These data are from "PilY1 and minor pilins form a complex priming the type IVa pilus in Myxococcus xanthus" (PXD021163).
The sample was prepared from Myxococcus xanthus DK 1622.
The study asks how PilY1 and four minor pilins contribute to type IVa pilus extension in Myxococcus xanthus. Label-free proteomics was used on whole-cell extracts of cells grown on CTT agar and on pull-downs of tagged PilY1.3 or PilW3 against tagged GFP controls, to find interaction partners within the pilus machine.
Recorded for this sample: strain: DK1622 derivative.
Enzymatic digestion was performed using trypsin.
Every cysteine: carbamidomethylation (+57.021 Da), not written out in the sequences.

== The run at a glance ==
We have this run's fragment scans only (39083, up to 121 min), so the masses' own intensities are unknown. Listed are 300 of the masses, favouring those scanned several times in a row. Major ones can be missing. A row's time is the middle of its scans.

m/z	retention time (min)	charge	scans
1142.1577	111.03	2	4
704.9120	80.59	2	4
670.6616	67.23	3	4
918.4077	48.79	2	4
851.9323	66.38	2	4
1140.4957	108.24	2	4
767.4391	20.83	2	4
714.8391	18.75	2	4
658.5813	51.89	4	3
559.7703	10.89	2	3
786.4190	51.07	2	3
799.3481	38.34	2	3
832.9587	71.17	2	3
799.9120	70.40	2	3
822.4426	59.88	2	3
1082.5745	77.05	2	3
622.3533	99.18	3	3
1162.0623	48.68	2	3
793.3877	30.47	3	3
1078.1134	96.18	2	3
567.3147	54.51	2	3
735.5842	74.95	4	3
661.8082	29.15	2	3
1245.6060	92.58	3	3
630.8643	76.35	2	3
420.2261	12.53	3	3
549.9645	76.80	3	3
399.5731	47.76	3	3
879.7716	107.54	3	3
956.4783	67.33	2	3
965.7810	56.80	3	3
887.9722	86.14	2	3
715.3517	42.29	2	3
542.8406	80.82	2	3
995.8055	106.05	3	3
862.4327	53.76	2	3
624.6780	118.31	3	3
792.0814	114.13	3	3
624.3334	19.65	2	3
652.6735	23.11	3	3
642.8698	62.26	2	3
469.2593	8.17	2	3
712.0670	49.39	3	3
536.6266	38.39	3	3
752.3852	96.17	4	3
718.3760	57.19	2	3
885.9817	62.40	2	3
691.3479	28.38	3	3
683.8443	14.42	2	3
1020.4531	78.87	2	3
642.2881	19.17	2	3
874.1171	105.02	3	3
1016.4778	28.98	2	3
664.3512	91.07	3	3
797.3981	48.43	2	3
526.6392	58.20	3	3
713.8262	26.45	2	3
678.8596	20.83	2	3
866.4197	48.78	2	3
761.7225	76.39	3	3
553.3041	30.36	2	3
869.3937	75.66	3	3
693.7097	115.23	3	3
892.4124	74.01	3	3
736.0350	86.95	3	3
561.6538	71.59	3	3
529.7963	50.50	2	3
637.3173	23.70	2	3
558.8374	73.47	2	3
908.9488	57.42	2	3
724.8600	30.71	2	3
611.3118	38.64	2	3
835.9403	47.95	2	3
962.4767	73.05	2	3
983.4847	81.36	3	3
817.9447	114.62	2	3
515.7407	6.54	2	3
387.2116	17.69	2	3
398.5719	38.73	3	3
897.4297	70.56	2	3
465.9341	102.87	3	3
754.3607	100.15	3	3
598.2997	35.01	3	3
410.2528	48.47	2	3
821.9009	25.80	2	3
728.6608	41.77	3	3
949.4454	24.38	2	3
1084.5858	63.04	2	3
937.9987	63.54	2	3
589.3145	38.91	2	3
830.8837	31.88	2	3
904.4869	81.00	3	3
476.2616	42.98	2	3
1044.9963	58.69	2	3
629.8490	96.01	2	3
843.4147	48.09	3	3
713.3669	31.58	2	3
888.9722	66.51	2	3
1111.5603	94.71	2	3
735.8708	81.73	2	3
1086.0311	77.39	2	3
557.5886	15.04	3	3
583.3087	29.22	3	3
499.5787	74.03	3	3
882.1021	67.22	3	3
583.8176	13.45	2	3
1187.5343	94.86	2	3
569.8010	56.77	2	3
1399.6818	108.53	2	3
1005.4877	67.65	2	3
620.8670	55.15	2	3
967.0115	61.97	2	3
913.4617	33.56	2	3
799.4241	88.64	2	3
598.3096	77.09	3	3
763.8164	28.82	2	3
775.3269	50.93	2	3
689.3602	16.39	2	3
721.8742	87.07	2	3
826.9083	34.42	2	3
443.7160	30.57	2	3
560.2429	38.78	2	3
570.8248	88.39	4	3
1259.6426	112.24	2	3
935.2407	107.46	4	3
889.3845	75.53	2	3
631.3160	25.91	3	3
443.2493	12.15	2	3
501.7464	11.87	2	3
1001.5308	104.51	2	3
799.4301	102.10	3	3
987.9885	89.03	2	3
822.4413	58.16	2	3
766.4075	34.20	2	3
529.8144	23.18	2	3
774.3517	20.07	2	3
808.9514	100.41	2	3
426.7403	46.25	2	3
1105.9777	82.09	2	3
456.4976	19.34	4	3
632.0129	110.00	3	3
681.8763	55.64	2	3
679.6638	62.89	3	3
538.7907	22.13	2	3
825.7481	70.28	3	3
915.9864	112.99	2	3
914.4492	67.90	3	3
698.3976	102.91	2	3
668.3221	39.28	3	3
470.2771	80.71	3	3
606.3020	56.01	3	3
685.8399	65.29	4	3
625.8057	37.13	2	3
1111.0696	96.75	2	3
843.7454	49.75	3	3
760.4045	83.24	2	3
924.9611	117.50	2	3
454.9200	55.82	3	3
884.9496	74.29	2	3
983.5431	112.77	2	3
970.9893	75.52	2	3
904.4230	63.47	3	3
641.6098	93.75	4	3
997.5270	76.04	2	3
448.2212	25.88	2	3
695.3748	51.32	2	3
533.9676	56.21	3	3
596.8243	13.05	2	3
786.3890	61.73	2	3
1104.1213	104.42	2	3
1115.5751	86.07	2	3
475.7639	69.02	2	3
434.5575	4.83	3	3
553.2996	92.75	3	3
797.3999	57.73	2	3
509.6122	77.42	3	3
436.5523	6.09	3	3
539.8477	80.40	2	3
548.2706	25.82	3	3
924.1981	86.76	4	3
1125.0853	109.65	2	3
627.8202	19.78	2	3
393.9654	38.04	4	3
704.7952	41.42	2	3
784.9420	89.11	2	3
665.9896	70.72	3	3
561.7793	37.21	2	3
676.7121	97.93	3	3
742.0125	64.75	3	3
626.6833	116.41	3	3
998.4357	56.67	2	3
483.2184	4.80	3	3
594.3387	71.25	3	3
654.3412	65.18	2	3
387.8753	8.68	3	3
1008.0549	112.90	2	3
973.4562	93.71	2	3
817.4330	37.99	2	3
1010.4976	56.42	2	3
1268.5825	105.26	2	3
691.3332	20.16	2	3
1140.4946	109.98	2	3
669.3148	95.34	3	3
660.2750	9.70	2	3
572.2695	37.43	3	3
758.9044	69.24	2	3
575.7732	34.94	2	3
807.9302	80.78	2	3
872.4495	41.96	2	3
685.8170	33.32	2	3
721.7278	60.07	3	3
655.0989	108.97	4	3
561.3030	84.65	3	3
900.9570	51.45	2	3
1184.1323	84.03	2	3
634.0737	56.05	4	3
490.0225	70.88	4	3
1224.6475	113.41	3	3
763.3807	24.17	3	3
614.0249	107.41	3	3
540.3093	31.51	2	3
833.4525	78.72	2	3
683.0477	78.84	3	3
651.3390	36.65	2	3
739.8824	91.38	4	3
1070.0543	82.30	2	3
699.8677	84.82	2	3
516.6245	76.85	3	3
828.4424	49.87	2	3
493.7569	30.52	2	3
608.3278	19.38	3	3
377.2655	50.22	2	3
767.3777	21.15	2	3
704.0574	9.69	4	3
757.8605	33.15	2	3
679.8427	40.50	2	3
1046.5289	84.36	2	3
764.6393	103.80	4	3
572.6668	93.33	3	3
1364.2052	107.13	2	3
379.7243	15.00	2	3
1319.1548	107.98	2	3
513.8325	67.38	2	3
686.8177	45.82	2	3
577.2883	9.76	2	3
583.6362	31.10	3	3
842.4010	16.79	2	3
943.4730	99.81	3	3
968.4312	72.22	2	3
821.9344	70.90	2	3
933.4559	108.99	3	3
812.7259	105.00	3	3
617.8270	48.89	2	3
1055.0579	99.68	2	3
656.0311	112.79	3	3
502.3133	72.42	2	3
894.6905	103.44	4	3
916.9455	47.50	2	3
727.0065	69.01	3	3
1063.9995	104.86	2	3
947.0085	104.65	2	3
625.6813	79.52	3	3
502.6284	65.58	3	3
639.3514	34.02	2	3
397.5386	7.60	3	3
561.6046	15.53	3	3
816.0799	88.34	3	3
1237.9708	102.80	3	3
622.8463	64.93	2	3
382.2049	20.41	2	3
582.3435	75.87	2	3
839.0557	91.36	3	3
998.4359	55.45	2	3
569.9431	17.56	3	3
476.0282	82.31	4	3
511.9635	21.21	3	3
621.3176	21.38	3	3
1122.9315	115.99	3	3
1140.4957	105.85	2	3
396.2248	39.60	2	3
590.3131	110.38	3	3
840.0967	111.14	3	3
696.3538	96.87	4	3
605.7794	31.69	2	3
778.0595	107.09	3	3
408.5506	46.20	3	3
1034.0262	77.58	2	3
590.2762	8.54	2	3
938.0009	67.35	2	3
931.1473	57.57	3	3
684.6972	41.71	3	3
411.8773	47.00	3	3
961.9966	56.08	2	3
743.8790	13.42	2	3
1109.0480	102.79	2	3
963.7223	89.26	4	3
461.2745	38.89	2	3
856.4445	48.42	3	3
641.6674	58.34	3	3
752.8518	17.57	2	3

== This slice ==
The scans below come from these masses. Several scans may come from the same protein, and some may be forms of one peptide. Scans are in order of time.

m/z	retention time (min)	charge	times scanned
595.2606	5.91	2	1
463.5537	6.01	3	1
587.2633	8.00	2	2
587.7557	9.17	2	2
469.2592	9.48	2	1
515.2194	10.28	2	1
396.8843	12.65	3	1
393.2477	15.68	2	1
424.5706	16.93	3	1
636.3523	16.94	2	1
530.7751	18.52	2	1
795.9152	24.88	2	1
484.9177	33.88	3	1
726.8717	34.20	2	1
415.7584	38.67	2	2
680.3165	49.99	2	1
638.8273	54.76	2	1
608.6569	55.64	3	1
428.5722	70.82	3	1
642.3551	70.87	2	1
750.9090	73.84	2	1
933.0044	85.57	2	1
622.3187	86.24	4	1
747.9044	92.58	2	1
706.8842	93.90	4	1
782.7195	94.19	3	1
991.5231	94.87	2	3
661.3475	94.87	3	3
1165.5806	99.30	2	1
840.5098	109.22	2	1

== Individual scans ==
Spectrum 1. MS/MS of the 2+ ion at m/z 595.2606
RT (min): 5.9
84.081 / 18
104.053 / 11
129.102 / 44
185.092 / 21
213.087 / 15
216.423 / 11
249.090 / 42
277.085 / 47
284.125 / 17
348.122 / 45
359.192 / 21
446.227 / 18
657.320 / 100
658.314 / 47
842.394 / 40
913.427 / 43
Ions assigned:
359.192  y3
446.227  y4
657.320  y6
842.394  y8
913.427  y9
277.085  b2
348.122  b3
129.102  y1-H2O
213.087  b2-CH4SO
284.125  b3-CH4SO
249.090  a2
185.092  internal SP
84.081  imm K-NH3
104.053  imm M
Proposed peptides:
1. M(+15.99)EAGQPNSPDK [near certain]
Protein: Ribosomal protein S1 family protein (MXAN_3559, Q1D6H1)

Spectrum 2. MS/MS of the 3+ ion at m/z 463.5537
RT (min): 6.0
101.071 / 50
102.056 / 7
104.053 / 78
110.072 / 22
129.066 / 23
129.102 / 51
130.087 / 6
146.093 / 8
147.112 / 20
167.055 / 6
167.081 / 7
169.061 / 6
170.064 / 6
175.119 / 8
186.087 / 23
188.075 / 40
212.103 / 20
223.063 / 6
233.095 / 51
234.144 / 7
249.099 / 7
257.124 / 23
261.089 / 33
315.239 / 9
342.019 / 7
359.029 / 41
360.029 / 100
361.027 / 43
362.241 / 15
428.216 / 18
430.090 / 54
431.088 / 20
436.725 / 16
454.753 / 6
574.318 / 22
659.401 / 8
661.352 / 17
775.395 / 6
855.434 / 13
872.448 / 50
Ions assigned:
147.112  y1
234.144  y2
362.241  y3
574.318  y5
661.352  y6
775.395  y7
872.448  y8
436.725  y8 2+
261.089  b2
129.102  y1-H2O
130.087  y1-NH3
428.216  y8-NH3 2+
233.095  a2
257.124  internal AGQ
101.071  imm Q
102.056  imm E
104.053  imm M
Proposed peptides:
1. MEAGQPNSPDKSK [near certain]
Protein: Ribosomal protein S1 family protein (MXAN_3559, Q1D6H1)

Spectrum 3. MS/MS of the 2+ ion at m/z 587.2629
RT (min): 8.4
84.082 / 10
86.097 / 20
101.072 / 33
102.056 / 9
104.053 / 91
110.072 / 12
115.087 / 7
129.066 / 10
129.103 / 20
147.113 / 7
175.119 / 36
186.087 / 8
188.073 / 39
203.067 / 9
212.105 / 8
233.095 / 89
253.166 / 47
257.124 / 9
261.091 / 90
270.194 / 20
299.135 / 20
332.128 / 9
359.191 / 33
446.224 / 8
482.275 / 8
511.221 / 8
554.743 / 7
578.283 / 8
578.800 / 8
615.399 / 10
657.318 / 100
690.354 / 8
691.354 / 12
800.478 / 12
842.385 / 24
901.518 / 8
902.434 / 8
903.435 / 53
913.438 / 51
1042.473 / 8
Against scan 1, this peptide measures about 16.00 Da lighter. Shared peaks include scan 1's y3, y4, y6 and y9. Moved by the same mass: that scan's b2 to 261.091, b3 to 332.128.
Ions assigned:
147.113  y1
359.191  y3
446.224  y4
657.318  y6
913.438  y9
1042.473  y10
261.091  b2
332.128  b3
129.103  y1-H2O
233.095  a2
129.066  internal AG
186.087  internal GQ
212.105  internal PN
257.124  internal AGQ
299.135  internal PNS
84.082  imm K-NH3
101.072  imm Q
102.056  imm E
104.053  imm M
Proposed peptides:
1. MEAGQPNSPDK [near certain]
Protein: Ribosomal protein S1 family protein (MXAN_3559, Q1D6H1)

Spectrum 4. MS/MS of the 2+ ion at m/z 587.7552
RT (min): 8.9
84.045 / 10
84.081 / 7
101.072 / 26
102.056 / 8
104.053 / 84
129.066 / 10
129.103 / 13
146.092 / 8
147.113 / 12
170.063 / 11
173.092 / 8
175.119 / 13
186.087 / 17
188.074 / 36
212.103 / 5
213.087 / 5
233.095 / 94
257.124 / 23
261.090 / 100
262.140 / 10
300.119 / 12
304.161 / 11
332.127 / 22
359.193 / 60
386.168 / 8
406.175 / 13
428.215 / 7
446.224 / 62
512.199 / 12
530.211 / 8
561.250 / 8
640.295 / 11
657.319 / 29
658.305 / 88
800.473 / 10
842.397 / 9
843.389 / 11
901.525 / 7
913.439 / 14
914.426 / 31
Compared with scan 3, this peptide measures about 0.98 Da heavier. Recurring here: scan 3's b2, b3, y1, y3 and y4. Moved by the same mass: scan 3's y6 to 658.305, y9 to 914.426.
Ions assigned:
147.113  y1
262.140  y2
359.193  y3
446.224  y4
561.250  y5
658.305  y6
843.389  y8
914.426  y9
261.090  b2
332.127  b3
129.103  y1-H2O
428.215  y4-H2O
640.295  y6-H2O
233.095  a2
129.066  internal AG
186.087  internal GQ
213.087  internal PN(+0.98)
257.124  internal AGQ
300.119  internal PN(+0.98)S
386.168  internal EAGQ
512.199  internal PN(+0.98)SPD
84.045  imm E-H2O
84.081  imm K-NH3
101.072  imm Q
102.056  imm E
104.053  imm M
Proposed peptides:
1. MEAGQPN(+0.98)SPDK [near certain]
Protein: Ribosomal protein S1 family protein (MXAN_3559, Q1D6H1)

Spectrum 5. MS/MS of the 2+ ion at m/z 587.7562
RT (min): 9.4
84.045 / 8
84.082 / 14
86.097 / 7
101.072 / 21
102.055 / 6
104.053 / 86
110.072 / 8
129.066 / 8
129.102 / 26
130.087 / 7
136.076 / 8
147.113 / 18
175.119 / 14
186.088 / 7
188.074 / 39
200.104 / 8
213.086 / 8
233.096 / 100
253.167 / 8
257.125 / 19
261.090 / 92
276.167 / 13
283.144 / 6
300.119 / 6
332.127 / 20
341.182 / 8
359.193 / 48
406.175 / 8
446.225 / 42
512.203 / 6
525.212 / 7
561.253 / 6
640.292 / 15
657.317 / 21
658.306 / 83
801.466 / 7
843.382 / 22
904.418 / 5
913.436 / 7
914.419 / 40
The same precursor as scan 4. The peaks in common include scan 4's b3, y1, y3, y4, y5, y6, y8 and y9.
Ions assigned:
147.113  y1
359.193  y3
446.225  y4
561.253  y5
658.306  y6
843.382  y8
914.419  y9
261.090  b2
332.127  b3
129.102  y1-H2O
130.087  y1-NH3
341.182  y3-H2O
640.292  y6-H2O
233.096  a2
129.066  internal AG
186.088  internal GQ
213.086  internal PN(+0.98)
257.125  internal AGQ
300.119  internal PN(+0.98)S
512.203  internal PN(+0.98)SPD
84.045  imm E-H2O
84.082  imm K-NH3
101.072  imm Q
102.055  imm E
104.053  imm M
Proposed peptides:
1. MEAGQPN(+0.98)SPDK [near certain]
Protein: Ribosomal protein S1 family protein (MXAN_3559, Q1D6H1)

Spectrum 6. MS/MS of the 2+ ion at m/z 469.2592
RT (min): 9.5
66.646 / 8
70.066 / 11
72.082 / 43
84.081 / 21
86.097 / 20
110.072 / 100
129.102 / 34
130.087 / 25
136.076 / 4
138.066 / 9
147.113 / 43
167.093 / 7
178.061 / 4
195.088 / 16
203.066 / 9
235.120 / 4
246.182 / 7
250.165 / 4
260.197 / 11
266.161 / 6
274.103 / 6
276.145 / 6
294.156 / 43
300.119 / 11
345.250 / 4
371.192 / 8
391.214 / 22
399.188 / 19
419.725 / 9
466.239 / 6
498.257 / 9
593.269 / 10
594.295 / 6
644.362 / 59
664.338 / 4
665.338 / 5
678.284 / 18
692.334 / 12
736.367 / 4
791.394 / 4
Ions assigned:
147.113  y1
246.182  y2
345.250  y3
644.362  y6
419.725  y8 2+
294.156  b3
593.269  b6
692.334  b7
130.087  y1-NH3
276.145  b3-H2O
129.102  a2
266.161  a3
664.338  a7
167.093  internal GH-CO
195.088  internal GH
203.066  internal SD
235.120  internal HP
300.119  internal PSD
399.188  internal PSDV
498.257  internal PSDVV
70.066  imm P
72.082  imm V
84.081  imm K-NH3
110.072  imm H
Proposed peptides:
1. VGHPSDVVK [near certain]
Protein: Ribosomal protein S1 family protein (MXAN_3559, Q1D6H1)

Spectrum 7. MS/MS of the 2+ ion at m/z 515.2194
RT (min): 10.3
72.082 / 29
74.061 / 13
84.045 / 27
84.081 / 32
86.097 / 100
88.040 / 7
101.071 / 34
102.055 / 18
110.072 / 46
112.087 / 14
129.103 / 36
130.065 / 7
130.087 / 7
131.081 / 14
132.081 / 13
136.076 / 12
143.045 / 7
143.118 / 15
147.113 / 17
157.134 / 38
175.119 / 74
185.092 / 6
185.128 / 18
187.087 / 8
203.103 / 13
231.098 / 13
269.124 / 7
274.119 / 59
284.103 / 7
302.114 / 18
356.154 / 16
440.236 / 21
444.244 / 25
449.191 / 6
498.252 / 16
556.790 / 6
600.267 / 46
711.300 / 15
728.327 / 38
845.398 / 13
Ions assigned:
175.119  y1
440.236  y4
600.267  y5
728.327  y6
302.114  b2
711.300  y6-NH3
356.154  y6-NH3 2+
449.191  y7-NH3 2+
284.103  b2-H2O
88.040  a1
274.119  a2
84.045  imm Q-NH3
101.071  imm Q
110.072  imm H
112.087  imm R-NH3
Proposed peptides:
1. DWQCGAHR [near certain]
Protein: STAS/SEC14 domain-containing protein (MXAN_7296, Q1CW14)

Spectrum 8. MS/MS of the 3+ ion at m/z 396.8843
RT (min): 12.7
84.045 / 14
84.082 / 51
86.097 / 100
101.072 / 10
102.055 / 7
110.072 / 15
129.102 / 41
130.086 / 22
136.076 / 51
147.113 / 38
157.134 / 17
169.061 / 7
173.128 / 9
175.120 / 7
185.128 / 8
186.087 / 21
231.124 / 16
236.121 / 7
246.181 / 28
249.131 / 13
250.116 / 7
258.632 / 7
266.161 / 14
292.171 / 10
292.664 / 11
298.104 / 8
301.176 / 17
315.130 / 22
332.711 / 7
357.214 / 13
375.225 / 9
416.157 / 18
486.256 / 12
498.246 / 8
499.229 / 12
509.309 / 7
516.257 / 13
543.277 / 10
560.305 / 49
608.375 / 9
Ions assigned:
147.113  y1
246.181  y2
375.225  y3
560.305  y5
266.161  b2
516.257  b4
258.632  b4 2+
129.102  y1-H2O
130.086  y1-NH3
357.214  y3-H2O
486.256  y4-NH3
543.277  y5-NH3
249.131  b2-NH3
498.246  b4-H2O
499.229  b4-NH3
250.116  b4-NH3 2+
186.087  internal GQ
315.130  internal GQE
84.045  imm E-H2O
84.082  imm K-NH3
86.097  imm L/I
101.072  imm Q
102.055  imm E
110.072  imm H
136.076  imm Y
Proposed peptides:
1. KHYSLGQEVK [near certain]
Protein: Ribosomal protein S1 family protein (MXAN_3559, Q1D6H1)

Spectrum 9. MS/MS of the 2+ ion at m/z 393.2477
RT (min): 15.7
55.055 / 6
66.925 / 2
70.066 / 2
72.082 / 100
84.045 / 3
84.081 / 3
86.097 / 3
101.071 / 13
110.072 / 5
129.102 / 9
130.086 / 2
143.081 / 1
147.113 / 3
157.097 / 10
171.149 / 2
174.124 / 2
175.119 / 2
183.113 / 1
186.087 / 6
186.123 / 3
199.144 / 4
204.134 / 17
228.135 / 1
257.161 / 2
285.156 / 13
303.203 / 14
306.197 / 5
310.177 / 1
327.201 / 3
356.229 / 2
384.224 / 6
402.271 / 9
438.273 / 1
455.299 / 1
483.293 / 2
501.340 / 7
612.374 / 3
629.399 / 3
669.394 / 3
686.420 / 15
Ions assigned:
147.113  y1
204.134  y2
303.203  y3
402.271  y4
501.340  y5
629.399  y6
686.420  y7
157.097  b2
285.156  b3
384.224  b4
483.293  b5
130.086  y1-NH3
186.123  y2-H2O
612.374  y6-NH3
669.394  y7-NH3
129.102  a2
257.161  a3
356.229  a4
455.299  a5
171.149  internal VV-CO
186.087  internal GQ
199.144  internal VV
228.135  internal QV
327.201  internal QVV
72.082  imm V
84.045  imm Q-NH3
84.081  imm K-NH3
101.071  imm Q
Proposed peptides:
1. VGQVVVGK [near certain]
Protein: Ribosomal protein S1 family protein (MXAN_3559, Q1D6H1)

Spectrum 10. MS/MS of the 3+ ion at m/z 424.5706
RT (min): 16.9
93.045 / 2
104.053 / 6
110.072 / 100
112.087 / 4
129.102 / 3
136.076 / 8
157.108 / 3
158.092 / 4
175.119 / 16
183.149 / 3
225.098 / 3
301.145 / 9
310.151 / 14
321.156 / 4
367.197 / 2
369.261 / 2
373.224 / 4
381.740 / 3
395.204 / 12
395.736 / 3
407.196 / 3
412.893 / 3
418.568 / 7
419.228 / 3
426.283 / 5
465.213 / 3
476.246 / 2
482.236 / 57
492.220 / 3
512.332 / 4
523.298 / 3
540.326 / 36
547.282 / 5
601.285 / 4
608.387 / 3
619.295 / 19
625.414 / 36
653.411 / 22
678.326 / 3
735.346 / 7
Ions assigned:
175.119  y1
395.204  y3
482.236  y4
619.295  y5
310.151  y5 2+
369.261  b3
426.283  b4
540.326  b5
653.411  b6
395.736  b7 2+
157.108  y1-H2O
158.092  y1-NH3
321.156  y2-NH3
465.213  y4-NH3
601.285  y5-H2O
301.145  y5-H2O 2+
523.298  b5-NH3
512.332  a5
625.414  a6
418.568  p-H2O 3+
225.098  internal HS
110.072  imm H
112.087  imm R-NH3
136.076  imm Y
Proposed peptides:
1. RLVGNLHSGYR [near certain]
Protein: TIGR02265 family protein (MXAN_7352, Q1CVW3)
Further peaks fit a co-eluting peptide: LGMATEAR, 2+, precursor 424.72. Ions: y4 476.246, y5 547.282, y6 678.326, y7 735.346

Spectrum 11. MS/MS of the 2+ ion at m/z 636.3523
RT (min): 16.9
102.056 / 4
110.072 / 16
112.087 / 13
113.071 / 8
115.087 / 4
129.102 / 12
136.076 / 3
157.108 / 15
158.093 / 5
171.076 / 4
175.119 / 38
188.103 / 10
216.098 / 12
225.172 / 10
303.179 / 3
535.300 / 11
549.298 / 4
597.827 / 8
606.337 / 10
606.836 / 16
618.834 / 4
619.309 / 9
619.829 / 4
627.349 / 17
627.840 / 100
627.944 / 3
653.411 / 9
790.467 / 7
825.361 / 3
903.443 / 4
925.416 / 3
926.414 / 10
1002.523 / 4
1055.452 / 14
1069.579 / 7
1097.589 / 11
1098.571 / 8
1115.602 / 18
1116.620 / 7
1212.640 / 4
Ions assigned:
175.119  y1
903.443  y8
1002.523  y9
1115.602  y10
653.411  b6
790.467  b7
1097.589  b10
549.298  b10 2+
157.108  y1-H2O
158.093  y1-NH3
1098.571  y10-NH3
627.349  p-H2O 2+
627.840  p-NH3 2+
110.072  imm H
112.087  imm R-NH3
136.076  imm Y
Proposed peptides:
1. RLVGNLHSGYR [near certain]
Protein: TIGR02265 family protein (MXAN_7352, Q1CVW3)

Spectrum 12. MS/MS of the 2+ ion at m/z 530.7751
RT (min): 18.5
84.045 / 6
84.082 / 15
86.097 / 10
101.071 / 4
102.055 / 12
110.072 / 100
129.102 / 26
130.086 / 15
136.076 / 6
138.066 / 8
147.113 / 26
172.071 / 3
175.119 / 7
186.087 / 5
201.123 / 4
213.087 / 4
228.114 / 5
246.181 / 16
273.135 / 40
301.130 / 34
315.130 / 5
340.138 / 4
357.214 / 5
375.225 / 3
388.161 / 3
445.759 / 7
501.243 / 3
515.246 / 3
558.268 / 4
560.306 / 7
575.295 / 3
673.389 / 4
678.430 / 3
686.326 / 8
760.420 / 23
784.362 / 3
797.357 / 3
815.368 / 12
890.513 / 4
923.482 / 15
Relative to scan 8, this peptide measures about 128.10 Da lighter. Recurring here: that scan's y1, y2, y3 and y5. Moved by the same mass: that scan's b4 to 388.161 (b3 here).
Ions assigned:
147.113  y1
246.181  y2
375.225  y3
560.306  y5
673.389  y6
760.420  y7
923.482  y8
301.130  b2
388.161  b3
501.243  b4
558.268  b5
686.326  b6
815.368  b7
129.102  y1-H2O
130.086  y1-NH3
357.214  y3-H2O
797.357  b7-H2O
273.135  a2
186.087  internal GQ
201.123  internal SL
315.130  internal GQE
84.045  imm E-H2O
84.082  imm K-NH3
86.097  imm L/I
101.071  imm Q
102.055  imm E
110.072  imm H
136.076  imm Y
Proposed peptides:
1. HYSLGQEVK [near certain]
Protein: Ribosomal protein S1 family protein (MXAN_3559, Q1D6H1)

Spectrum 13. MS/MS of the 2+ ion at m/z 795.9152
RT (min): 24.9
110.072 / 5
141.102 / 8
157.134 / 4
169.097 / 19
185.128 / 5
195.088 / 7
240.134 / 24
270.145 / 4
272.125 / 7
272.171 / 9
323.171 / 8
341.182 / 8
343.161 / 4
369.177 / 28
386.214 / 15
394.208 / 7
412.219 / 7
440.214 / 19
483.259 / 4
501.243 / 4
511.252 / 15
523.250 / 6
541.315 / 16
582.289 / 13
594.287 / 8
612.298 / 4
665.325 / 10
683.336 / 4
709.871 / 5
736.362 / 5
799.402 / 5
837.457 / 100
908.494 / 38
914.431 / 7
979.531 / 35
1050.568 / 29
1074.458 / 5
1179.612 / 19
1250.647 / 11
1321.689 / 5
Ions assigned:
272.171  y2
837.457  y8
908.494  y9
979.531  y10
1050.568  y11
1179.612  y12
1250.647  y13
1321.689  y14
709.871  y15 2+
270.145  b3
341.182  b4
412.219  b5
612.298  b7
683.336  b8
323.171  b4-H2O
394.208  b5-H2O
523.250  b6-H2O
594.287  b7-H2O
665.325  b8-H2O
736.362  b9-H2O
141.102  internal AP-CO
169.097  internal AP
240.134  internal APA
272.125  internal AAE
343.161  internal AAEA
369.177  internal PAAE
440.214  internal PAAEA
511.252  internal PAAEAA
Proposed peptides:
1. TAPAAEAAAPAQPATPR [near certain]
Protein: Ribosomal protein S1 family protein (MXAN_3559, Q1D6H1)

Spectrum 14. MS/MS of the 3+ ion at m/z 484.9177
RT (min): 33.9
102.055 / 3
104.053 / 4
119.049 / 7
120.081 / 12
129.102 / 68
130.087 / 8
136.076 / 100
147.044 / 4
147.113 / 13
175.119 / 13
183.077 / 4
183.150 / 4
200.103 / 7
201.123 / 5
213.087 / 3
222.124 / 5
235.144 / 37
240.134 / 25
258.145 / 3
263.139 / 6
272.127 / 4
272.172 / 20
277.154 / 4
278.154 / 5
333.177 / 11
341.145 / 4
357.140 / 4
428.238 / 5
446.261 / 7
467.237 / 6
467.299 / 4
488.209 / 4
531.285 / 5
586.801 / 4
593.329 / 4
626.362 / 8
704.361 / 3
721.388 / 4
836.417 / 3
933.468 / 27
Ions assigned:
147.113  y1
333.177  y3
446.261  y4
593.329  y5
721.388  y6
836.417  y7
933.468  y8
467.237  y8 2+
531.285  y9 2+
263.139  b2
129.102  y1-H2O
130.087  y1-NH3
258.145  y2-H2O
704.361  y6-NH3
586.801  y10-H2O 2+
235.144  a2
213.087  internal PD
341.145  internal PDQ
102.055  imm E
120.081  imm F
136.076  imm Y
Proposed peptides:
1. YVEKPDQFIGEK [near certain]
Protein: Ribosomal protein S1 family protein (MXAN_3559, Q1D6H1)

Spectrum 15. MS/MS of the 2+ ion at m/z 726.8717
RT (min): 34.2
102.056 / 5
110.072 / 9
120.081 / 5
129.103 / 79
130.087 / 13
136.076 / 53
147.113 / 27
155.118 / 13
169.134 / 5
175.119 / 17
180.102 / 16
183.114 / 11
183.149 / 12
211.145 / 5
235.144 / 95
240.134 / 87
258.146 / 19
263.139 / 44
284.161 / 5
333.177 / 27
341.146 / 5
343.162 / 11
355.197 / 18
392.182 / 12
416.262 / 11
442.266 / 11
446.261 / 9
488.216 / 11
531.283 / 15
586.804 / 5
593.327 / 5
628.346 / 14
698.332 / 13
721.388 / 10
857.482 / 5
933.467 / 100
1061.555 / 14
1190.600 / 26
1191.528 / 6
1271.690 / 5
Same neutral mass as scan 14, in a different charge state and at about the same time. Shared peaks include scan 14's b2, y1, y3, y4, y5, y6, y8 and y9 2+.
Ions assigned:
147.113  y1
333.177  y3
446.261  y4
593.327  y5
721.388  y6
933.467  y8
1061.555  y9
531.283  y9 2+
1190.600  y10
263.139  b2
392.182  b3
129.103  y1-H2O
130.087  y1-NH3
258.146  y2-H2O
586.804  y10-H2O 2+
235.144  a2
341.146  internal PDQ
355.197  internal EKP
488.216  internal PDQF
102.056  imm E
120.081  imm F
136.076  imm Y
Proposed peptides:
1. YVEKPDQFIGEK [near certain]
Protein: Ribosomal protein S1 family protein (MXAN_3559, Q1D6H1)

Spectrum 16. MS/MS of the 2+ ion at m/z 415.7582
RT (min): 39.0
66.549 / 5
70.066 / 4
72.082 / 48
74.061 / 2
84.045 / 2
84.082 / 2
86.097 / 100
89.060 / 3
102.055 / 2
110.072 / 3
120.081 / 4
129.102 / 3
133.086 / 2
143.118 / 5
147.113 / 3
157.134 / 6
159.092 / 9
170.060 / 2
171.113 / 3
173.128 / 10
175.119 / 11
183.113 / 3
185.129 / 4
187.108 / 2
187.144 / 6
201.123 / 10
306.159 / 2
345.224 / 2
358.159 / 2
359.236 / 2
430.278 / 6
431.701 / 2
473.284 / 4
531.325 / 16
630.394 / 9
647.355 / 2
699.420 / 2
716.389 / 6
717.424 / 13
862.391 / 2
Ions assigned:
175.119  y1
359.236  y3
430.278  y4
531.325  y5
630.394  y6
717.424  y7
201.123  b2
699.420  y7-H2O
183.113  b2-H2O
173.128  a2
157.134  internal AI-CO
185.129  internal AI
187.108  internal SV
72.082  imm V
74.061  imm T
86.097  imm L/I
Proposed peptides:
1. LSVTAAIR [near certain]
Protein: Ribosomal protein S1 family protein (MXAN_3559, Q1D6H1)

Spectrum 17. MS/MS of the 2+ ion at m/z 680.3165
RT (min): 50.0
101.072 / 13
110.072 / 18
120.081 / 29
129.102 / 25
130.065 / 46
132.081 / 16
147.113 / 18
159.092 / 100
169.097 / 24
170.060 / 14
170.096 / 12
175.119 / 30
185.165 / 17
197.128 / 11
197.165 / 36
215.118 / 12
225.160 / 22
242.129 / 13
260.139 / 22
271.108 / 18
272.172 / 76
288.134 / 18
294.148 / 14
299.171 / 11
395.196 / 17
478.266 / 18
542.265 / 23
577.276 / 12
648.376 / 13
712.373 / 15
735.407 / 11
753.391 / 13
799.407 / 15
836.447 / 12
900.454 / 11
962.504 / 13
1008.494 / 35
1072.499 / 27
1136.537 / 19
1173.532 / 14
Ions assigned:
147.113  y1
294.148  y2
395.196  y3
542.265  y4
712.373  y6
799.407  y7
900.454  y8
1072.499  y10
1173.532  y11
288.134  b2
129.102  y1-H2O
478.266  y4-CH4SO
648.376  y6-CH4SO
735.407  y7-CH4SO
836.447  y8-CH4SO
1008.494  y10-CH4SO
260.139  a2
120.081  imm F
159.092  imm W
Proposed peptides:
1. WTGDTSGIFTM(+15.99)K [near certain]
Protein: TIGR02265 family protein (MXAN_7352, Q1CVW3)

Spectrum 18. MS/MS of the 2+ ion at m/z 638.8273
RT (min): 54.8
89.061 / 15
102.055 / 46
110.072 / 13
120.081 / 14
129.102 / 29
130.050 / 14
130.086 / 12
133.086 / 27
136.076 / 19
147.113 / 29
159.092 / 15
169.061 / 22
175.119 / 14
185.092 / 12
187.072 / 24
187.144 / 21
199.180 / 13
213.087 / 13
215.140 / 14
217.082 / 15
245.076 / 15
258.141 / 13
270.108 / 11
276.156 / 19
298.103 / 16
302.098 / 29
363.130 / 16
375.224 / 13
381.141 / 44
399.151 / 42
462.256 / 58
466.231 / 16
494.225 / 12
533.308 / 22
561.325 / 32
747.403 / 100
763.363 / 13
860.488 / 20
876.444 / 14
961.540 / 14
Ions assigned:
147.113  y1
276.156  y2
375.224  y3
462.256  y4
561.325  y5
747.403  y6
860.488  y7
961.540  y8
187.072  b2
129.102  y1-H2O
130.086  y1-NH3
169.061  b2-H2O
298.103  b3-H2O
399.151  b4-H2O
102.055  a1
187.144  internal TI-CO
215.140  internal TI
159.092  imm W
Proposed peptides:
1. EGETIWVSVEK [near certain]
Protein: Ribosomal protein S1 family protein (MXAN_3559, Q1D6H1)

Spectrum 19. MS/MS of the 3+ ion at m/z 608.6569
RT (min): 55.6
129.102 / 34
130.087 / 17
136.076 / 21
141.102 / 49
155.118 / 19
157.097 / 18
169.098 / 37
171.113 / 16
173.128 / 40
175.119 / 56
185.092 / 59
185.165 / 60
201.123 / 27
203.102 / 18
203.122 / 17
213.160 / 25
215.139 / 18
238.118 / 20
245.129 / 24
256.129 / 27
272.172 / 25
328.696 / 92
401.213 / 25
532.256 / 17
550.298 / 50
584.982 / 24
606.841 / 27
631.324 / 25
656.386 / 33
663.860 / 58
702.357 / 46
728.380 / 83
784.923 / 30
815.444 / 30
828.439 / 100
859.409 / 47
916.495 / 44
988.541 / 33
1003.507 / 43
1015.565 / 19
Ions assigned:
175.119  y1
401.213  y3
656.386  y5
328.696  y5 2+
550.298  y10 2+
606.841  y11 2+
663.860  y12 2+
728.380  y13 2+
784.923  y14 2+
828.439  y15 2+
584.982  y16 3+
169.098  b2
256.129  b3
238.118  b3-H2O
141.102  a2
157.097  internal PS-CO
171.113  internal LG
173.128  internal SI-CO
185.092  internal PS
201.123  internal SI
Proposed peptides:
1. APSIENISLGADVRPER [near certain]
Protein: TonB-dependent receptor (MXAN_6547, Q1CY54)

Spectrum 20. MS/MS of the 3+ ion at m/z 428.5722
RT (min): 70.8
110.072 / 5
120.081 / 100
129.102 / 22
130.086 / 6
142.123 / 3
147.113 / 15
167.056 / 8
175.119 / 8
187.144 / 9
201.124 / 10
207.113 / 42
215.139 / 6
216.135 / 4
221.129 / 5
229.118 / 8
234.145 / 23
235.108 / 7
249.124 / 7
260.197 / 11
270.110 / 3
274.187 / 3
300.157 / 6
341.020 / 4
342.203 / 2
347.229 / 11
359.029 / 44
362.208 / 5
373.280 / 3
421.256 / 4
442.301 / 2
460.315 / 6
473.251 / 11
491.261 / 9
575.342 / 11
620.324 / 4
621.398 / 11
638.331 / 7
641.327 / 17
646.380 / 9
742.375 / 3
Ions assigned:
147.113  y1
234.145  y2
347.229  y3
460.315  y4
575.342  y5
646.380  y6
491.261  b5
638.331  b6
129.102  y1-H2O
130.086  y1-NH3
216.135  y2-H2O
442.301  y4-H2O
473.251  b5-H2O
620.324  b6-H2O
201.124  internal LS
221.129  internal TF-CO
229.118  internal DL
249.124  internal TF
300.157  internal ADL
342.203  internal DLL
120.081  imm F
Proposed peptides:
1. KGFGTFADLLSK [near certain]
Protein: Ribosomal protein S1 family protein (MXAN_3559, Q1D6H1)

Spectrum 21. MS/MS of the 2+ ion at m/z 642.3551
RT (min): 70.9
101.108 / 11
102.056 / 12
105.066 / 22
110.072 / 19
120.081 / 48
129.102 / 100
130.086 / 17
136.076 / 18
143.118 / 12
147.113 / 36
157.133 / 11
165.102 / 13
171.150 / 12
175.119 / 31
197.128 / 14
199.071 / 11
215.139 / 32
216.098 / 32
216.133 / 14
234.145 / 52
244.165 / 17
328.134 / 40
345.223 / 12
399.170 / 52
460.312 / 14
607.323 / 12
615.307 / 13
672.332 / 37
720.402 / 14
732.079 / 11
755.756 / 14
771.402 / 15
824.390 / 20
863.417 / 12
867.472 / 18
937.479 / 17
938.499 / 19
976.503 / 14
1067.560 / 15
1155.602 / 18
Same neutral mass as scan 20, in a different charge state and at about the same time. Shared peaks include that scan's y1, y2 and y4.
Ions assigned:
147.113  y1
234.145  y2
460.312  y4
1155.602  y11
824.390  b8
937.479  b9
129.102  y1-H2O
130.086  y1-NH3
216.133  y2-H2O
101.108  a1
120.081  imm F
Proposed peptides:
1. KGFGTFADLLSK [very likely]
Protein: Ribosomal protein S1 family protein (MXAN_3559, Q1D6H1)
Further peaks fit a co-eluting peptide: SQEAFIFDAVR, 2+, precursor 641.83. Ions: y1 175.119, b2 216.098, y3 345.223, y5 607.323, y6 720.402, y7 867.472

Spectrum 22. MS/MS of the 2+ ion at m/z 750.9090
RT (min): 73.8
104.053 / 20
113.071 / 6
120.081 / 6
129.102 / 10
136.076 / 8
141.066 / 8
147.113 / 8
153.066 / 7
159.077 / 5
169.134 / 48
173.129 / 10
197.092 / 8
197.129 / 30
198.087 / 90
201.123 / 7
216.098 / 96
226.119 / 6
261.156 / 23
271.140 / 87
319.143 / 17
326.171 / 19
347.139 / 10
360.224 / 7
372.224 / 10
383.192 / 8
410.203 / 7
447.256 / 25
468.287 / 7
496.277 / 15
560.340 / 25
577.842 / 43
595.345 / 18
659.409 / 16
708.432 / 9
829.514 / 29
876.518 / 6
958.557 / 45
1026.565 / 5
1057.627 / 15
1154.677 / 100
Ions assigned:
147.113  y1
261.156  y2
360.224  y3
447.256  y4
560.340  y5
659.409  y6
829.514  y8
958.557  y9
1057.627  y10
1154.677  y11
577.842  y11 2+
159.077  b2
216.098  b3
347.139  b4
129.102  y1-H2O
141.066  b2-H2O
198.087  b3-H2O
319.143  a4
169.134  internal PV-CO
173.129  internal LS-CO
197.129  internal PV
201.123  internal LS
326.171  internal PVE
383.192  internal PVEG
496.277  internal PVEGL
595.345  internal PVEGLV
104.053  imm M
Proposed peptides:
1. ASGMPVEGLVLSVNK [near certain]
Protein: Ribosomal protein S1 family protein (MXAN_3559, Q1D6H1)

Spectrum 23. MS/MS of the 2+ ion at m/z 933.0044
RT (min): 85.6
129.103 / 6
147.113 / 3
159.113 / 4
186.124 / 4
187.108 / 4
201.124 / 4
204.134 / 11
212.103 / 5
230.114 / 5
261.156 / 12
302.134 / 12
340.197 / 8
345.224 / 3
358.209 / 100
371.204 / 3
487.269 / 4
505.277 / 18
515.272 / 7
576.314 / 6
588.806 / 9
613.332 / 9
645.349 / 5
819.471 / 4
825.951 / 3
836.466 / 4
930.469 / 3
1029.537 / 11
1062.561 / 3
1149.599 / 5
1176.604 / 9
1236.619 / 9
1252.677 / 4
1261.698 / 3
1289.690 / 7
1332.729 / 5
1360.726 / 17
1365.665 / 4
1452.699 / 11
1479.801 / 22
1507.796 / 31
Ions assigned:
147.113  y1
204.134  y2
261.156  y3
358.209  y4
505.277  y5
576.314  y6
836.466  y8
1252.677  y12
825.951  y15 2+
371.204  b3
613.332  b5
930.469  b8
1029.537  b9
515.272  b9 2+
1176.604  b10
588.806  b10 2+
1289.690  b11
645.349  b11 2+
1360.726  b12
1507.796  b13
129.103  y1-H2O
186.124  y2-H2O
340.197  y4-H2O
187.108  a2
1261.698  a11
1332.729  a12
1479.801  a13
212.103  internal PGG
Proposed peptides:
1. VDRIEPYGVFLAFPGGK [near certain]
Protein: Ribosomal protein S1 family protein (MXAN_3559, Q1D6H1)
Further peaks fit a co-eluting peptide: SVDISESSNEFLDVVAR, 2+, precursor 933.96. Ions: b3 302.134, y3 345.224, y7 819.471, y9 1062.561, y11 1236.619, y12 1365.665, y13 1452.699

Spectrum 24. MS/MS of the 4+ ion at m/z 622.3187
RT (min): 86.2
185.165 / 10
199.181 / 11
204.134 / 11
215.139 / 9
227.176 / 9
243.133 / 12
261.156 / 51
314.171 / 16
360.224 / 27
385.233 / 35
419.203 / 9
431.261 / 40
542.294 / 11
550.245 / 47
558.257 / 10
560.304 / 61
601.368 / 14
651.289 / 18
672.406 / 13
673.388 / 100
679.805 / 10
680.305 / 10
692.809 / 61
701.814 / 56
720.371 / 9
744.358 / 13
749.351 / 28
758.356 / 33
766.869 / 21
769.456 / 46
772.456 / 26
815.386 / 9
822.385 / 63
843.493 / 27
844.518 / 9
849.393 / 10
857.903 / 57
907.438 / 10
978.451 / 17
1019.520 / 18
Ions assigned:
204.134  y2
261.156  y3
360.224  y4
431.261  y5
560.304  y6
673.388  y7
772.456  y8
843.493  y9
419.203  b3
550.245  b4
815.386  b7
978.451  b8
558.257  b9 2+
651.289  b11 2+
701.814  b12 2+
758.356  b13 2+
822.385  b14 2+
857.903  b15 2+
907.438  b16 2+
542.294  y6-H2O
692.809  b12-H2O 2+
749.351  b13-H2O 2+
849.393  b15-NH3 2+
215.139  internal TL
243.133  internal IE
314.171  internal IEA
Proposed peptides:
1. RDFMPPAYHEGTLQAVIEAVGGK [near certain]
Protein: TIGR02265 family protein (MXAN_7352, Q1CVW3)

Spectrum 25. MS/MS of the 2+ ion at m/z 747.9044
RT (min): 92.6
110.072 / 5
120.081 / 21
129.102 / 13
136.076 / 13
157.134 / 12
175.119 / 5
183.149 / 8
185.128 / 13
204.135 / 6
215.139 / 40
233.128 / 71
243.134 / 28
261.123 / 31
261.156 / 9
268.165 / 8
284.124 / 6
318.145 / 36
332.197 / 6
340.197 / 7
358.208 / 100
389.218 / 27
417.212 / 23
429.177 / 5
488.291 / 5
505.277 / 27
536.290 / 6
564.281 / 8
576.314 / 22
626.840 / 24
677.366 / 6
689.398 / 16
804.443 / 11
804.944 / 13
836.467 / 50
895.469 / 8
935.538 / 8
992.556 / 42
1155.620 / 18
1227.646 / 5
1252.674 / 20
Against scan 23, the neutral mass is about 370.20 Da lighter. Recurring here: scan 23's y2, y3, y4, y5, y6, y8 and y12. Shifted by that mass: scan 23's b5 to 243.134 (b2 here).
Ions assigned:
204.135  y2
261.156  y3
358.208  y4
505.277  y5
576.314  y6
689.398  y7
836.467  y8
935.538  y9
992.556  y10
1155.620  y11
1252.674  y12
626.840  y12 2+
243.134  b2
129.102  y1-H2O
340.197  y4-H2O
215.139  a2
157.134  internal LA-CO
185.128  internal LA
233.128  internal PY-CO
261.123  internal PY
318.145  internal PYG
332.197  internal FLA
417.212  internal PYGV
564.281  internal PYGVF
677.366  internal PYGVFL
120.081  imm F
136.076  imm Y
Proposed peptides:
1. IEPYGVFLAFPGGK [near certain]
Protein: Ribosomal protein S1 family protein (MXAN_3559, Q1D6H1)

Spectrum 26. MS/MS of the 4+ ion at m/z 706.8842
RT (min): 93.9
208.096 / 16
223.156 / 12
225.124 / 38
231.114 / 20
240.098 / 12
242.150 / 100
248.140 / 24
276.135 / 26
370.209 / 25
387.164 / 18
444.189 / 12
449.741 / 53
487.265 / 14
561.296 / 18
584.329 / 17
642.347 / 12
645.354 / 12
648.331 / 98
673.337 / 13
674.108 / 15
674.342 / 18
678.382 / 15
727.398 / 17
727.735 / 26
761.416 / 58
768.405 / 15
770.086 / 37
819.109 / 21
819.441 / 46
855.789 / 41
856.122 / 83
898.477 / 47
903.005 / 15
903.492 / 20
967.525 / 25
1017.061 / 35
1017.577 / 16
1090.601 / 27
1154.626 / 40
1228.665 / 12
Ions assigned:
561.296  y5
648.331  y6
761.416  y7
898.477  y8
449.741  y8 2+
584.329  y11 2+
903.005  y17 2+
967.525  y18 2+
1017.061  y19 2+
678.382  y19 3+
1090.601  y20 2+
727.398  y20 3+
1154.626  y22 2+
770.086  y22 3+
819.109  y23 3+
242.150  b2
370.209  b3
645.354  b11 2+
225.124  b2-NH3
248.140  internal QF-CO
276.135  internal QF
727.735  y20 3+ M+1
819.441  y23 3+ M+1
Proposed peptides:
1. LQQFGAFVELRPGVDGLVHISALSDR [near certain]
Protein: Ribosomal protein S1 family protein (MXAN_3559, Q1D6H1)

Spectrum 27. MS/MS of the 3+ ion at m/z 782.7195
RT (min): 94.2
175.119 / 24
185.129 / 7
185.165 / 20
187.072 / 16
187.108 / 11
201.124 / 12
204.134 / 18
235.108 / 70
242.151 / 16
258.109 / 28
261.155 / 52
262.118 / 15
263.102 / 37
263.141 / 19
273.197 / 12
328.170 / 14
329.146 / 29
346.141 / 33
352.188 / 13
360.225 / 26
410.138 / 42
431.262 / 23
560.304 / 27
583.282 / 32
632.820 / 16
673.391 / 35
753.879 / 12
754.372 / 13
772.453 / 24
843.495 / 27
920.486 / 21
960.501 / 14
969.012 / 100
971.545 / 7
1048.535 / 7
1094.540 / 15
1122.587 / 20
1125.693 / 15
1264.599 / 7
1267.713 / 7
Relative to scan 24, the neutral mass is about 140.11 Da lighter. Recurring here: that scan's y2, y3, y4, y5, y6, y7, y8 and y9. Moved by the same mass: that scan's b4 to 410.138 (b3 here).
Ions assigned:
204.134  y2
261.155  y3
360.225  y4
431.262  y5
560.304  y6
673.391  y7
772.453  y8
843.495  y9
971.545  y10
920.486  y18 2+
969.012  y19 2+
263.102  b2
410.138  b3
187.108  y2-NH3
960.501  y19-NH3 2+
346.141  b3-CH4SO
235.108  a2
187.072  internal EG
242.151  internal LQ
Proposed peptides:
1. DFM(+15.99)PPAYHEGTLQAVIEAVGGK [near certain]
Protein: TIGR02265 family protein (MXAN_7352, Q1CVW3)

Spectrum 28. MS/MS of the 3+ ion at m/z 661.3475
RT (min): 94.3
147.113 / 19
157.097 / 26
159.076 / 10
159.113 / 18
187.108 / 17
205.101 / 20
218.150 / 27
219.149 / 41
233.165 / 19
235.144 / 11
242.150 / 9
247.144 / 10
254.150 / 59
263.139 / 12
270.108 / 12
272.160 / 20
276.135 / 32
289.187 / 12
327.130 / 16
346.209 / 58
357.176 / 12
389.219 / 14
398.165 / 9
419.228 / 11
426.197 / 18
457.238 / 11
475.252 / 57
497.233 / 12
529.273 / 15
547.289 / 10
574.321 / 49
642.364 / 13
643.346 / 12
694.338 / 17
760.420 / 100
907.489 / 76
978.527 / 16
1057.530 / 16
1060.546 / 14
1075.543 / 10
Ions assigned:
147.113  y1
218.150  y2
289.187  y3
346.209  y4
475.252  y5
574.321  y6
760.420  y8
907.489  y9
978.527  y10
159.076  b2
272.160  b3
419.228  b4
547.289  b5
1075.543  b11
457.238  y5-H2O
254.150  b3-H2O
529.273  b5-H2O
642.364  b6-H2O
643.346  b6-NH3
1057.530  b11-H2O
159.113  internal VS-CO
187.108  internal VS
219.149  internal FV-CO
242.150  internal QL
247.144  internal FV
276.135  internal FQ
357.176  internal LGAD
389.219  internal IFQ
Proposed peptides:
1. GTIFQLGADTAFVSVEGAAK [near certain]
Protein: Ribosomal protein S1 family protein (MXAN_3559, Q1D6H1)

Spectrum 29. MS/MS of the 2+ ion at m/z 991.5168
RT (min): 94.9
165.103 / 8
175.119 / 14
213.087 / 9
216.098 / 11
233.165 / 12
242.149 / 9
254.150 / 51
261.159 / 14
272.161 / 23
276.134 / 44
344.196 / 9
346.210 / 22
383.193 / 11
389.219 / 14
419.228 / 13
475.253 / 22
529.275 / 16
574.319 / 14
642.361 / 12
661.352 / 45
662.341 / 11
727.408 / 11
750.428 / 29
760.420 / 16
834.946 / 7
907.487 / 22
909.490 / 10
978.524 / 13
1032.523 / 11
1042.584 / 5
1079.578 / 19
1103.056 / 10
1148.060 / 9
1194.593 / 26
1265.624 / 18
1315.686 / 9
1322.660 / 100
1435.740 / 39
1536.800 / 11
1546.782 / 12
The same neutral mass as scan 28, at another charge. Shared peaks include that scan's b3, b4, y4, y5, y6, y8, y9 and y10.
Ions assigned:
346.210  y4
475.253  y5
574.319  y6
661.352  y7
760.420  y8
907.487  y9
978.524  y10
1079.578  y11
1194.593  y12
1322.660  y14
1435.740  y15
272.161  b3
419.228  b4
1546.782  y16-NH3
254.150  b3-H2O
529.275  b5-H2O
642.361  b6-H2O
233.165  internal IF-CO
242.149  internal QL
261.159  internal IF
276.134  internal FQ
389.219  internal IFQ
Proposed peptides:
1. GTIFQLGADTAFVSVEGAAK [near certain]
Protein: Ribosomal protein S1 family protein (MXAN_3559, Q1D6H1)

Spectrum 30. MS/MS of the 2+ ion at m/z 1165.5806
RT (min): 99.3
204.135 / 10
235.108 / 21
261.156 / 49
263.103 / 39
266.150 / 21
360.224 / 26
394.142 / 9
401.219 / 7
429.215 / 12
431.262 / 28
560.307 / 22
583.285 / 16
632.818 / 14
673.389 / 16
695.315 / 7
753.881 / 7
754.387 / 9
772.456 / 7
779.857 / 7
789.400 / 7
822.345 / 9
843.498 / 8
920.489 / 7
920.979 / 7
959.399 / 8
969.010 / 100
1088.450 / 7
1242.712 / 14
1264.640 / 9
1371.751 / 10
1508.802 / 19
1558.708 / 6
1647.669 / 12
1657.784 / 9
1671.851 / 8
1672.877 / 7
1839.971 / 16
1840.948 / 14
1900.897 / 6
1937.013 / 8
Compared with scan 27, the neutral mass is about 15.99 Da lighter. Shared peaks include that scan's y4, y5, y6, y7, y8, y9, y18 2+ and y19 2+. Moved by the same mass: that scan's b3 to 394.142.
Ions assigned:
204.135  y2
261.156  y3
360.224  y4
431.262  y5
560.307  y6
673.389  y7
772.456  y8
843.498  y9
1242.712  y13
1371.751  y14
1508.802  y15
1671.851  y16
1839.971  y18
920.489  y18 2+
1937.013  y19
969.010  y19 2+
263.103  b2
394.142  b3
822.345  b7
959.399  b8
1088.450  b9
1558.708  b14
779.857  b14 2+
1657.784  b15
235.108  a2
266.150  internal PPA
429.215  internal PPAY
695.315  internal PPAYHE
Proposed peptides:
1. DFMPPAYHEGTLQAVIEAVGGK [near certain]
Protein: TIGR02265 family protein (MXAN_7352, Q1CVW3)

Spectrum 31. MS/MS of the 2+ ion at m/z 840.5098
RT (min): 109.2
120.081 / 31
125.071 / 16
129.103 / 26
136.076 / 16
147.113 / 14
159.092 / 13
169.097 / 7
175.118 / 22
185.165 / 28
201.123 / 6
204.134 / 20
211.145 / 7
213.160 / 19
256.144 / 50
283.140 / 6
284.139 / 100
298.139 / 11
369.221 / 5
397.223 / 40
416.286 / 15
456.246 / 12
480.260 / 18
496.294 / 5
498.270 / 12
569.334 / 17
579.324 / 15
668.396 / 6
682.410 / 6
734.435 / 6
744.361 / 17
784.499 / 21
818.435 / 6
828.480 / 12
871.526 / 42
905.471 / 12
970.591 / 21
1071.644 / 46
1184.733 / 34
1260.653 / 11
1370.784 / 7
Ions assigned:
147.113  y1
204.134  y2
416.286  y4
784.499  y8
871.526  y9
970.591  y10
1071.644  y11
1184.733  y12
1370.784  y13
734.435  y14 2+
213.160  b2
496.294  b4
129.103  y1-H2O
185.165  a2
397.223  internal LPW
498.270  internal PWLT
159.092  imm W
Proposed peptides:
1. VLPWLTVSPTAVLVGK [near certain]
Protein: TonB-dependent receptor (MXAN_6547, Q1CY54)

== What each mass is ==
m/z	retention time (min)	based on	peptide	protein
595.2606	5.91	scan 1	M(+15.99)EAGQPNSPDK	Ribosomal protein S1 family protein (Q1D6H1)
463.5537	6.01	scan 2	MEAGQPNSPDKSK	Ribosomal protein S1 family protein (Q1D6H1)
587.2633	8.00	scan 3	MEAGQPNSPDK	Ribosomal protein S1 family protein (Q1D6H1)
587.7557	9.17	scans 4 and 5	MEAGQPN(+0.98)SPDK	Ribosomal protein S1 family protein (Q1D6H1)
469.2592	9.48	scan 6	VGHPSDVVK	Ribosomal protein S1 family protein (Q1D6H1)
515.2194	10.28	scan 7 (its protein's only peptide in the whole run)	DWQCGAHR	STAS/SEC14 domain-containing protein (Q1CW14) (rests on one peptide)
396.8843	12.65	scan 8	KHYSLGQEVK	Ribosomal protein S1 family protein (Q1D6H1)
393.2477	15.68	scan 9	VGQVVVGK	Ribosomal protein S1 family protein (Q1D6H1)
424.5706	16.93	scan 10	RLVGNLHSGYR	TIGR02265 family protein (Q1CVW3)
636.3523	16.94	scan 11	RLVGNLHSGYR	TIGR02265 family protein (Q1CVW3)
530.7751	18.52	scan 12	HYSLGQEVK	Ribosomal protein S1 family protein (Q1D6H1)
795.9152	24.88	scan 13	TAPAAEAAAPAQPATPR	Ribosomal protein S1 family protein (Q1D6H1)
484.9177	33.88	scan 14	YVEKPDQFIGEK	Ribosomal protein S1 family protein (Q1D6H1)
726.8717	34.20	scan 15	YVEKPDQFIGEK	Ribosomal protein S1 family protein (Q1D6H1)
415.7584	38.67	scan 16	LSVTAAIR	Ribosomal protein S1 family protein (Q1D6H1)
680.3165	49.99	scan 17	WTGDTSGIFTM(+15.99)K	TIGR02265 family protein (Q1CVW3)
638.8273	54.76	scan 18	EGETIWVSVEK	Ribosomal protein S1 family protein (Q1D6H1)
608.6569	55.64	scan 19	APSIENISLGADVRPER	TonB-dependent receptor (Q1CY54)
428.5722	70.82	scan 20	KGFGTFADLLSK	Ribosomal protein S1 family protein (Q1D6H1)
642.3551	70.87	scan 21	KGFGTFADLLSK	Ribosomal protein S1 family protein (Q1D6H1)
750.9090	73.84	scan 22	ASGMPVEGLVLSVNK	Ribosomal protein S1 family protein (Q1D6H1)
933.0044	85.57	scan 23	VDRIEPYGVFLAFPGGK	Ribosomal protein S1 family protein (Q1D6H1)
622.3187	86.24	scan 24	RDFMPPAYHEGTLQAVIEAVGGK	TIGR02265 family protein (Q1CVW3)
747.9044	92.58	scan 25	IEPYGVFLAFPGGK	Ribosomal protein S1 family protein (Q1D6H1)
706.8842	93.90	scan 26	LQQFGAFVELRPGVDGLVHISALSDR	Ribosomal protein S1 family protein (Q1D6H1)
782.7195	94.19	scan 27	DFM(+15.99)PPAYHEGTLQAVIEAVGGK	TIGR02265 family protein (Q1CVW3)
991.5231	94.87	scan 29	GTIFQLGADTAFVSVEGAAK	Ribosomal protein S1 family protein (Q1D6H1)
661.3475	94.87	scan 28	GTIFQLGADTAFVSVEGAAK	Ribosomal protein S1 family protein (Q1D6H1)
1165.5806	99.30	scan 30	DFMPPAYHEGTLQAVIEAVGGK	TIGR02265 family protein (Q1CVW3)
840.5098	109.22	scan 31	VLPWLTVSPTAVLVGK	TonB-dependent receptor (Q1CY54)

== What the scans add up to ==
- Scans 1, 2, 3, 4, 5, 6, 8, 9, 12, 13, 14, 15, 16, 18, 20, 21, 22, 23, 25, 26, 28 and 29: 16 peptides of Ribosomal protein S1 family protein (MXAN_3559, Q1D6H1). These scans cover residues 80-99, 157-171, 194-205, 280-288, 300-312, 349-374, 385-395, 421-437, 440-464, 482-491, 505-512 and 534-545 of its 548 residues.
- Scans 10, 11, 17, 24, 27 and 30: 4 peptides of TIGR02265 family protein (MXAN_7352, Q1CVW3). These scans cover residues 121-131 and 143-177 of its 198 residues.
- Scans 19 and 31: 2 peptides of TonB-dependent receptor (MXAN_6547, Q1CY54). These scans cover residues 441-457 and 568-583 of its 669 residues.